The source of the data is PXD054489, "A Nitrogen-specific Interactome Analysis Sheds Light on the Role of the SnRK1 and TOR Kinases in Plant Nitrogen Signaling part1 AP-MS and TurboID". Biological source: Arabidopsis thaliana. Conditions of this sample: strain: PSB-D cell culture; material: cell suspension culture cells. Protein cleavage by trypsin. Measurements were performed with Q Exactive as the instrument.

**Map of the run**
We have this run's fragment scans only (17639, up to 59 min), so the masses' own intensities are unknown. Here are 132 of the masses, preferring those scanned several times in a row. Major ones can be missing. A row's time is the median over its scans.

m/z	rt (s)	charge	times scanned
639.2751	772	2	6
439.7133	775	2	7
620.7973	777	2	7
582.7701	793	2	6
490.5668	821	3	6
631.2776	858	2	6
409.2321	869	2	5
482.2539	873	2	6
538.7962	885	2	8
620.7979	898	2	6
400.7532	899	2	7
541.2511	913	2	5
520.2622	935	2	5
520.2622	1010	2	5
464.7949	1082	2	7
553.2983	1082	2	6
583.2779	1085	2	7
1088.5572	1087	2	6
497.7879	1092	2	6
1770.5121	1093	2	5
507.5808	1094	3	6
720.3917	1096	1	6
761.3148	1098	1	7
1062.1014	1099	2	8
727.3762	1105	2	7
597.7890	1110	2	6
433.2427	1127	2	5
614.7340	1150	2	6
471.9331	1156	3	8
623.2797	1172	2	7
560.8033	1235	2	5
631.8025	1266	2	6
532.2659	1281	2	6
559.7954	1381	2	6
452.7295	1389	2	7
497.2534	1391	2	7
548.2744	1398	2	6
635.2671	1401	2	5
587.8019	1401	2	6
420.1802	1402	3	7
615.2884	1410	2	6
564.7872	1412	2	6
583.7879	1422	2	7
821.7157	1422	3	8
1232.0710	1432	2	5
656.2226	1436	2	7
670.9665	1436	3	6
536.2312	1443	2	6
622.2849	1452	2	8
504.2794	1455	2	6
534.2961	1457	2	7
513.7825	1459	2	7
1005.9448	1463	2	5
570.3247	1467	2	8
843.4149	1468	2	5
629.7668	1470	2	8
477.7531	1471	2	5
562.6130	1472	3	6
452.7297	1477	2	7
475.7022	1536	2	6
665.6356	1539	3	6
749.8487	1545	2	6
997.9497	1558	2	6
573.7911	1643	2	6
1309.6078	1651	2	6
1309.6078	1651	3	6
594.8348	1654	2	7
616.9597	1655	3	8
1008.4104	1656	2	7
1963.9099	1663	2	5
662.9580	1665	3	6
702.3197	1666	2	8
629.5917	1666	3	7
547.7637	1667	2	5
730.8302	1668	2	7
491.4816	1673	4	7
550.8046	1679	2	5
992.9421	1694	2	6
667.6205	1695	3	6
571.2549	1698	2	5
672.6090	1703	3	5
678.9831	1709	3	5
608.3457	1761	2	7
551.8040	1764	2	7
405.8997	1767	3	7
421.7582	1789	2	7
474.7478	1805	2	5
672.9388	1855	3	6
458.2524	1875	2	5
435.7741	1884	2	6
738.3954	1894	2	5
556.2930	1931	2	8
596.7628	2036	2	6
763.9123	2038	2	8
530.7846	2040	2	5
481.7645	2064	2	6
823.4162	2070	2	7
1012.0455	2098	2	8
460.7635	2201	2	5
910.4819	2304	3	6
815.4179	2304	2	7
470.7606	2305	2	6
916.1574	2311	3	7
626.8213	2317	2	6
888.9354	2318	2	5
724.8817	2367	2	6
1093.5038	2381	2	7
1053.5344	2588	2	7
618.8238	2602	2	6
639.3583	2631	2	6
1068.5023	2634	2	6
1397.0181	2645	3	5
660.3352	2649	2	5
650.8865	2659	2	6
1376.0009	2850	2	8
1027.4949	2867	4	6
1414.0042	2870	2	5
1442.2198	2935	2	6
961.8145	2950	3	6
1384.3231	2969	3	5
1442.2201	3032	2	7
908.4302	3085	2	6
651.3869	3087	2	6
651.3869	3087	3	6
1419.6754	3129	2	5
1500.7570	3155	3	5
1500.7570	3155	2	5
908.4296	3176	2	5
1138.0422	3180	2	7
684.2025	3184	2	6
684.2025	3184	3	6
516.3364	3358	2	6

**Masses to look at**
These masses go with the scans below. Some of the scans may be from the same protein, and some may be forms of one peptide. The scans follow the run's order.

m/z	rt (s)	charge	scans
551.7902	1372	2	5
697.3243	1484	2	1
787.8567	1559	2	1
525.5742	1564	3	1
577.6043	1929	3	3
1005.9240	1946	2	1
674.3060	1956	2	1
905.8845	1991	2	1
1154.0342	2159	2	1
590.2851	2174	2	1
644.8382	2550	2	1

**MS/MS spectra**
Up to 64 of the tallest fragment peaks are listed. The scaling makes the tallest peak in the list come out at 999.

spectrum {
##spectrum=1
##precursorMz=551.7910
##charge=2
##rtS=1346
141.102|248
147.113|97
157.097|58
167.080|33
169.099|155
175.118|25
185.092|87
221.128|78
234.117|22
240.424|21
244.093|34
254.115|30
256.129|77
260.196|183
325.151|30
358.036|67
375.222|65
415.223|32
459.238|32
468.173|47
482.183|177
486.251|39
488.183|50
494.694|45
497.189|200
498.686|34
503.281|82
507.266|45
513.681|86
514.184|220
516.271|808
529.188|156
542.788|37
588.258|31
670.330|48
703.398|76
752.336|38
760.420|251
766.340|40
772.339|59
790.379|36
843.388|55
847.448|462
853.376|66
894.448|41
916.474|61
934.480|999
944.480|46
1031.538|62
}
Peak identities: 147.113 is y1+; 260.196 is y2+; 375.222 is y3+; 503.281 is y4+; 703.398 is y6+; 760.420 is y7+; 847.448 is y8+; 934.480 is y9+; 1031.538 is y10+; 516.271 is y10++; 169.099 is b2+; 256.129 is b3+; 843.388 is b9+; 486.251 is y4-NH3+; 415.223 is y8-H2O++; 916.474 is y9-H2O+; 507.266 is y10-H2O++; 325.151 is b4-H2O+; 141.102 is a2+; 542.788 is precursor-H2O++; 157.097 is internal PS-CO; 167.080 is internal PS-H2O; 185.092 is internal PS; 244.093 is internal QD
Candidate sequences:
1. APSSGSIQDLK 0.99
Protein: Methylcrotonoyl-CoA carboxylase subunit alpha, mitochondrial (MCCA, Q42523)

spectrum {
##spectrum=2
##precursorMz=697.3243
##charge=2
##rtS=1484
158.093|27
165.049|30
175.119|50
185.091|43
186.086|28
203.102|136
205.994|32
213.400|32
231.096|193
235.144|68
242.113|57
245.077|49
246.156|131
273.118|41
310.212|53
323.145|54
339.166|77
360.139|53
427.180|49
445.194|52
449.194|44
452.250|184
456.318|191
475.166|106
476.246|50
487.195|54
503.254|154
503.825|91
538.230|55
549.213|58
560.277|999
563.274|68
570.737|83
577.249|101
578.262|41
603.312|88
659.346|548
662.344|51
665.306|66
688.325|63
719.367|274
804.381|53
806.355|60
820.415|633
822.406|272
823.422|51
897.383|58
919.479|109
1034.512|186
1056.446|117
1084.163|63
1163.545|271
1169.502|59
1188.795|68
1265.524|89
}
Peak identities: 175.119 is y1+; 476.246 is y4+; 563.274 is y5+; 662.344 is y6+; 719.367 is y7+; 820.415 is y8+; 919.479 is y9+; 1034.512 is y10+; 1163.545 is y11+; 231.096 is b2+; 360.139 is b3+; 475.166 is b4+; 158.093 is y1-NH3+; 203.102 is a2+; 688.325 is precursor-H2O++; 445.194 is internal EDVT
Candidate sequences:
1. TEEDVTGVSDSVR 0.99
Protein: UDP-glycosyltransferase 91C1 (UGT91C1, Q9LTA3)

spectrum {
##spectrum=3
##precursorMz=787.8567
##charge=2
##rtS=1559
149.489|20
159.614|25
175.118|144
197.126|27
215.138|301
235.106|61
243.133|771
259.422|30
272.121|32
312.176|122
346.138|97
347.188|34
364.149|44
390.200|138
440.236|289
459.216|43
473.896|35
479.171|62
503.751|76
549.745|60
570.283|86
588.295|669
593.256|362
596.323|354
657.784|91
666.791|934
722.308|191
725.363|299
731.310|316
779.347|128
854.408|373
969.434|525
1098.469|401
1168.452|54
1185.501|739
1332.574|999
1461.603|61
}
Peak identities: 175.118 is y1+; 312.176 is y2+; 440.236 is y3+; 596.323 is y5+; 725.363 is y6+; 854.408 is y7+; 969.434 is y8+; 1098.469 is y9+; 549.745 is y9++; 1185.501 is y10+; 593.256 is y10++; 1332.574 is y11+; 666.791 is y11++; 1461.603 is y12+; 731.310 is y12++; 243.133 is b2+; 390.200 is b3+; 657.784 is y11-H2O++; 722.308 is y12-H2O++; 459.216 is b4-H2O+; 215.138 is a2+; 779.347 is precursor-NH3++; 235.106 is internal FS; 346.138 is internal EFS-H2O; 364.149 is internal EFS; 479.171 is internal FSED
Candidate sequences:
1. IEFSEDEEGVQHR 0.99
Protein: Methylcrotonoyl-CoA carboxylase subunit alpha, mitochondrial (MCCA, Q42523)

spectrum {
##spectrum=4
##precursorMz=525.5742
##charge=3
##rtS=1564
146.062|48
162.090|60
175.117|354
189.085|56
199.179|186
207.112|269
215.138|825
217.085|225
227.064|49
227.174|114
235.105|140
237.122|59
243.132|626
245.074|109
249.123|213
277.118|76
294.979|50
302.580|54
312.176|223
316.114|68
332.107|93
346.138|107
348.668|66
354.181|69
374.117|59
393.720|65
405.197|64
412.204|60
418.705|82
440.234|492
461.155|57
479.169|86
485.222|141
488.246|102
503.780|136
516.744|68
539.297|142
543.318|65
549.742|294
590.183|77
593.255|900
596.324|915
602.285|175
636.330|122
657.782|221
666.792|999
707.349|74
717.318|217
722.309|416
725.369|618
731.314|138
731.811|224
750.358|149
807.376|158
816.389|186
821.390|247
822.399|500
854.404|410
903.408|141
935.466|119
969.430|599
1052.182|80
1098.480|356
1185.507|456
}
Same neutral mass as scan 3, at another charge and at about the same time. Shared peaks include that scan's y7+, y8+, y9+, y9++, y10+, y10++, y11++ and y12++.
Peak identities: 175.117 is y1+; 312.176 is y2+; 440.234 is y3+; 539.297 is y4+; 596.324 is y5+; 725.369 is y6+; 854.404 is y7+; 969.430 is y8+; 485.222 is y8++; 1098.480 is y9+; 549.742 is y9++; 1185.507 is y10+; 593.255 is y10++; 666.792 is y11++; 731.314 is y12++; 243.132 is b2+; 707.349 is y6-H2O+; 354.181 is y6-H2O++; 418.705 is y7-H2O++; 657.782 is y11-H2O++; 722.309 is y12-H2O++; 215.138 is a2+; 207.112 is internal FS-CO; 227.064 is internal ED-H2O; 235.105 is internal FS; 245.074 is internal ED; 249.123 is internal EF-CO; 277.118 is internal EF; 316.114 is internal EEG; 332.107 is internal SED; 374.117 is internal EDE; 731.811 is y12++ isotope
Candidate sequences:
1. IEFSEDEEGVQHR 0.99
Protein: Methylcrotonoyl-CoA carboxylase subunit alpha, mitochondrial (MCCA, Q42523)

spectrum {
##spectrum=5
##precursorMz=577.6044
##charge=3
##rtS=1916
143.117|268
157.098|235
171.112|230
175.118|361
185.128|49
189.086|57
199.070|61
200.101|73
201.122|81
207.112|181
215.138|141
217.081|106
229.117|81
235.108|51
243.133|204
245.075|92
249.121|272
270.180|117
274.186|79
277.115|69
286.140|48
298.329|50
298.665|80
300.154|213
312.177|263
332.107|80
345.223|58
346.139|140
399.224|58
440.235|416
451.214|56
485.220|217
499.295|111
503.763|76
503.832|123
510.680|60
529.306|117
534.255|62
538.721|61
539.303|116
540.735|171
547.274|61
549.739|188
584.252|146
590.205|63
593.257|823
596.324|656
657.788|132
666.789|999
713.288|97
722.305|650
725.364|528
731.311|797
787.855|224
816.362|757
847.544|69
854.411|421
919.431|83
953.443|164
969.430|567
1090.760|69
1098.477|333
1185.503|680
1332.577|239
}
Relative to scan 4, this peptide measures about 156.09 Da heavier. Shared peaks include that scan's y8+, y8++, y9+, y9++, y10+, y10++, y11++ and y12++. Shifted by that mass: that scan's b2+ to 399.224 (b4+ here).
Peak identities: 175.118 is y1+; 312.177 is y2+; 440.235 is y3+; 539.303 is y4+; 596.324 is y5+; 298.665 is y5++; 725.364 is y6+; 854.411 is y7+; 969.430 is y8+; 485.220 is y8++; 1098.477 is y9+; 549.739 is y9++; 1185.503 is y10+; 593.257 is y10++; 1332.577 is y11+; 666.789 is y11++; 731.311 is y12++; 787.855 is y13++; 816.362 is y14++; 157.098 is b2+; 270.180 is b3+; 399.224 is b4+; 540.735 is y9-H2O++; 584.252 is y10-H2O++; 657.788 is y11-H2O++; 722.305 is y12-H2O++; 143.117 is internal GI-CO; 171.112 is internal GI; 189.086 is internal SE-CO; 199.070 is internal SE-H2O; 207.112 is internal FS-CO; 215.138 is internal IE-CO; 217.081 is internal SE; 235.108 is internal FS; 243.133 is internal IE; 245.075 is internal ED; 249.121 is internal EF-CO; 277.115 is internal EF; 286.140 is internal EGV; 300.154 is internal GIE; 332.107 is internal SED
Candidate sequences:
1. VGIEFSEDEEGVQHR 0.99
Protein: Methylcrotonoyl-CoA carboxylase subunit alpha, mitochondrial (MCCA, Q42523)

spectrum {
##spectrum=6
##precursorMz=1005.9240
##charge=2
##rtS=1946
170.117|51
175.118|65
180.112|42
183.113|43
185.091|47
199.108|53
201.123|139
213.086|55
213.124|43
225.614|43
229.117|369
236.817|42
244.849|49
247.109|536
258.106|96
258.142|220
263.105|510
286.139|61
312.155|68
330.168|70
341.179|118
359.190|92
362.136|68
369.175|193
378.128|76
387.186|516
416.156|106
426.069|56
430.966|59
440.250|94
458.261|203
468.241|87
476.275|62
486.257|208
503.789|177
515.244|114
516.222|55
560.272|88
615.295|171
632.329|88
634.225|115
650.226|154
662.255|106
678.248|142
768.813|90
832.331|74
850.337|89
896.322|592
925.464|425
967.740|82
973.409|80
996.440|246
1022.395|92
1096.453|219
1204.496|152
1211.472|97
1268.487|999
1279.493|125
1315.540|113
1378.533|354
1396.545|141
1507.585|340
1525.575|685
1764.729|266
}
Peak identities: 247.109 is y2+; 362.136 is y3+; 662.255 is y5+; 896.322 is y7+; 1096.453 is y9+; 1211.472 is y10+; 1268.487 is y11+; 1396.545 is y12+; 1525.575 is y13+; 229.117 is b2+; 330.168 is b3+; 387.186 is b4+; 486.257 is b5+; 615.295 is b6+; 1764.729 is b16+; 1204.496 is y11-CH4SO+; 1378.533 is y12-H2O+; 1507.585 is y13-H2O+; 832.331 is y15-H2O++; 312.155 is b3-H2O+; 369.175 is b4-H2O+; 468.241 is b5-H2O+; 201.123 is a2+; 359.190 is a4+; 458.261 is a5+; 185.091 is internal DP-CO; 213.086 is internal DP; 258.106 is internal EQ; 258.142 is internal TGV; 286.139 is internal GVE; 416.156 is internal HYD
Candidate sequences:
1. VETGVEQGDTVSM(ox)HYDPM 0.75
2. VETGVEQGDTVSMH(ox)YDPM 0.20
Protein: Methylcrotonoyl-CoA carboxylase subunit alpha, mitochondrial (MCCA, Q42523)

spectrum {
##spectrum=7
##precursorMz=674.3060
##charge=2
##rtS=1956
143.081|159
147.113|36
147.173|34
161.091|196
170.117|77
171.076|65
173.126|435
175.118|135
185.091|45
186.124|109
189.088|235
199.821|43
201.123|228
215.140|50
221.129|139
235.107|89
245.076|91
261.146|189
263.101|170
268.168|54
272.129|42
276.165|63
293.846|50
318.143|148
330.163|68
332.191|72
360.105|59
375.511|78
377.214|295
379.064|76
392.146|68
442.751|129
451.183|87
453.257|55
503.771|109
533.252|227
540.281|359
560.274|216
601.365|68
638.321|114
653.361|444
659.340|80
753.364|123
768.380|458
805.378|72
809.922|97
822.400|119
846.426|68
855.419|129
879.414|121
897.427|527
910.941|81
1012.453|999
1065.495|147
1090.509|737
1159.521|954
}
Peak identities: 175.118 is y1+; 276.165 is y2+; 377.214 is y3+; 540.281 is y4+; 653.361 is y5+; 768.380 is y6+; 897.427 is y7+; 1012.453 is y8+; 1159.521 is y9+; 189.088 is b2+; 451.183 is b4+; 879.414 is y7-H2O+; 171.076 is b2-H2O+; 318.143 is b3-H2O+; 161.091 is a2+; 235.107 is internal FD-CO; 245.076 is internal DE; 263.101 is internal FD; 360.105 is internal DED; 392.146 is internal FDE
Candidate sequences:
1. STFDEDLYTTR 0.99
Protein: Polyadenylate-binding protein-interacting protein 4 (CID4, Q94AM9)

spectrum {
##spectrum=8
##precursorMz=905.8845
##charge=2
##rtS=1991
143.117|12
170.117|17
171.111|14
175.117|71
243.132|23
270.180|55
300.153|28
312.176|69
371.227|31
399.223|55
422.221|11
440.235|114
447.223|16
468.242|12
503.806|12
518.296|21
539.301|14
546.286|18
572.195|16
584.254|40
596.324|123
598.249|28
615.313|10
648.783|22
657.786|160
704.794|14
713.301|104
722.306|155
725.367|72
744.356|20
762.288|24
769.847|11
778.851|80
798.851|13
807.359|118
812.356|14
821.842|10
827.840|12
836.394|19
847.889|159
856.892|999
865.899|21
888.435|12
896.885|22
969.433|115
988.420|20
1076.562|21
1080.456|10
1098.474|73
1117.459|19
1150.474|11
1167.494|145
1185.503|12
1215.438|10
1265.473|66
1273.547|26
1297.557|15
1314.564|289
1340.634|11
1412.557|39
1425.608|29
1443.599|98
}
Relative to scan 5, the neutral mass is about 79.96 Da heavier. Recurring here: scan 5's y1+, y2+, y3+, y4+, y5+, y6+, y8+ and y9+. Shifted by that mass, divided by the ion's charge: scan 5's y10+ to 1265.473, y13++ to 827.840.
Peak identities: 175.117 is y1+; 312.176 is y2+; 440.235 is y3+; 539.301 is y4+; 596.324 is y5+; 725.367 is y6+; 969.433 is y8+; 1098.474 is y9+; 1265.473 is y10+; 827.840 is y13++; 270.180 is b3+; 399.223 is b4+; 546.286 is b5+; 1215.438 is b10+; 422.221 is y3-H2O+; 836.394 is y7-H2O+; 1080.456 is y9-H2O+; 1167.494 is y10-H3PO4+; 584.254 is y10-H3PO4++; 1314.564 is y11-H3PO4+; 657.786 is y11-H3PO4++; 1443.599 is y12-H3PO4+; 722.306 is y12-H3PO4++; 762.288 is y12-H2O++; 778.851 is y13-H3PO4++; 807.359 is y14-H3PO4++; 615.313 is b6-H3PO4+; 744.356 is b7-H3PO4+; 988.420 is b9-H3PO4+; 1117.459 is b10-H3PO4+; 1273.547 is b12-H3PO4+; 371.227 is a4+; 518.296 is a5+; 856.892 is precursor-H3PO4++; 896.885 is precursor-H2O++; 143.117 is internal GI-CO; 171.111 is internal GI; 243.132 is internal IE; 300.153 is internal GIE; 447.223 is internal GIEF
Candidate sequences:
1. VGIEFS(ph)EDEEGVQHR 0.99
Protein: Methylcrotonoyl-CoA carboxylase subunit alpha, mitochondrial (MCCA, Q42523)

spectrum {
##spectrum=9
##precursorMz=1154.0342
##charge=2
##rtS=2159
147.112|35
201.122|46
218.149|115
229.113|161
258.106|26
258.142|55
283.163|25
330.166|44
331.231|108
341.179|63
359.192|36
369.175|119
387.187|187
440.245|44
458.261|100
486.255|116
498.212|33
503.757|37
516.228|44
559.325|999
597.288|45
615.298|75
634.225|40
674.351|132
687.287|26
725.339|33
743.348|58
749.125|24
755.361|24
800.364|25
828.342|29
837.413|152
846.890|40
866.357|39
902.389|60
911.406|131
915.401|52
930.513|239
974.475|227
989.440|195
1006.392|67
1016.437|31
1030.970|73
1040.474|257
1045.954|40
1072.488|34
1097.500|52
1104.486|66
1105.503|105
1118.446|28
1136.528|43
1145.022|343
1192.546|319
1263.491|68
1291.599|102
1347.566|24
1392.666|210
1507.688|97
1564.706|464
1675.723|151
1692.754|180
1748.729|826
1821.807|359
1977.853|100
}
Peak identities: 147.112 is y1+; 218.149 is y2+; 331.231 is y3+; 559.325 is y5+; 674.351 is y6+; 837.413 is y7+; 974.475 is y8+; 1105.503 is y9+; 1192.546 is y10+; 1291.599 is y11+; 1392.666 is y12+; 1507.688 is y13+; 1564.706 is y14+; 1692.754 is y15+; 846.890 is y15++; 1821.807 is y16+; 911.406 is y16++; 989.440 is y18++; 1104.486 is y20++; 330.166 is b3+; 387.187 is b4+; 486.255 is b5+; 615.298 is b6+; 743.348 is b7+; 800.364 is b8+; 915.401 is b9+; 1016.437 is b10+; 1748.729 is b16+; 1675.723 is y15-NH3+; 902.389 is y16-H2O++; 1030.970 is y19-H2O++; 369.175 is b4-H2O+; 597.288 is b6-H2O+; 725.339 is b7-H2O+; 1097.500 is b11-H2O+; 866.357 is b16-NH3++; 201.122 is a2+; 359.192 is a4+; 458.261 is a5+; 1145.022 is precursor-H2O++; 258.106 is internal EQ; 258.142 is internal TGV
Candidate sequences:
1. VETGVEQGDTVSMHYDPMIAK 0.99
Protein: Methylcrotonoyl-CoA carboxylase subunit alpha, mitochondrial (MCCA, Q42523)

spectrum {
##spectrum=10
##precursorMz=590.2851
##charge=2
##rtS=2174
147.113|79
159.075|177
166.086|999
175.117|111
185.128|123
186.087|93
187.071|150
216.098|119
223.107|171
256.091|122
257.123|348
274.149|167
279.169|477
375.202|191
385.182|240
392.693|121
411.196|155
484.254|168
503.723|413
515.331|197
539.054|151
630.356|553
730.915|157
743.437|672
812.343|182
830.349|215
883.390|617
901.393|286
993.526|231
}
Peak identities: 166.086 is y1+; 279.169 is y2+; 257.123 is b3+; 385.182 is b4+; 484.254 is b5+; 830.349 is b9+; 901.393 is b10+; 812.343 is b9-H2O+; 883.390 is b10-H2O+; 159.075 is internal SA; 185.128 is internal AL; 186.087 is internal GQ; 216.098 is internal GSA
Candidate sequences:
1. AGQQVSDGSALF 0.99
Protein: Methylcrotonoyl-CoA carboxylase subunit alpha, mitochondrial (MCCA, Q42523)

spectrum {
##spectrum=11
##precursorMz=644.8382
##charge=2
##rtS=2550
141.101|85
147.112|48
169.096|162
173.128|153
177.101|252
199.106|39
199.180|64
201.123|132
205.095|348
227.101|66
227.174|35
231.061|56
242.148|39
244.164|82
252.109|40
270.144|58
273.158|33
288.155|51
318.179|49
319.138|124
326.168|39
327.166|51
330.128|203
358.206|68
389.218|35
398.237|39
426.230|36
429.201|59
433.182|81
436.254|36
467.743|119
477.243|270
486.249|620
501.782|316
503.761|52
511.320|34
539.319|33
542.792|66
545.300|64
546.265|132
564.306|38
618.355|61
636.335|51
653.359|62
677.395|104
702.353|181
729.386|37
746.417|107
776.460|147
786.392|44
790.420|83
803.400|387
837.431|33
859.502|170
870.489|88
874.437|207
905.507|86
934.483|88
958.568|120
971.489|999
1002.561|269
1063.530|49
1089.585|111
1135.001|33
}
Peak identities: 319.138 is y2+; 433.182 is y3+; 546.265 is y4+; 702.353 is y6+; 803.400 is y7+; 874.437 is y8+; 971.489 is y9+; 486.249 is y9++; 542.792 is y10++; 205.095 is b2+; 318.179 is b3+; 477.243 is y9-H2O++; 1089.585 is b11-H2O+; 177.101 is a2+; 141.101 is internal PA-CO; 169.096 is internal PA; 252.109 is internal NH; 270.144 is internal PAT; 327.166 is internal PATG; 426.230 is internal PATGV; 539.319 is internal PATGVL
Candidate sequences:
1. GFLPATGVLNHY 0.99
Protein: Methylcrotonoyl-CoA carboxylase subunit alpha, mitochondrial (MCCA, Q42523)

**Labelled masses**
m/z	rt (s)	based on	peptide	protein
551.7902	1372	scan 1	APSSGSIQDLK	MCCA
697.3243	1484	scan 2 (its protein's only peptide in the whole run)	TEEDVTGVSDSVR	UGT91C1 (rests on one peptide)
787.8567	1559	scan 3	IEFSEDEEGVQHR	MCCA
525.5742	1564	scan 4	IEFSEDEEGVQHR	MCCA
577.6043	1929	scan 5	VGIEFSEDEEGVQHR	MCCA
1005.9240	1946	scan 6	VETGVEQGDTVSM(ox)HYDPM (site uncertain)	MCCA
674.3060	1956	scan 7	STFDEDLYTTR	CID4
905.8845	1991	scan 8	VGIEFS(ph)EDEEGVQHR	MCCA
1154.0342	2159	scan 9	VETGVEQGDTVSMHYDPMIAK	MCCA
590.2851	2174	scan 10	AGQQVSDGSALF	MCCA
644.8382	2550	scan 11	GFLPATGVLNHY	MCCA

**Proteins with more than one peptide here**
- Scans 1, 3, 4, 5, 6, 8, 9, 10 and 11: 7 peptides of Methylcrotonoyl-CoA carboxylase subunit alpha, mitochondrial (MCCA, Q42523). These scans cover residues 384-395, 406-426, 640-654, 706-716 and 719-730 of its 734 residues.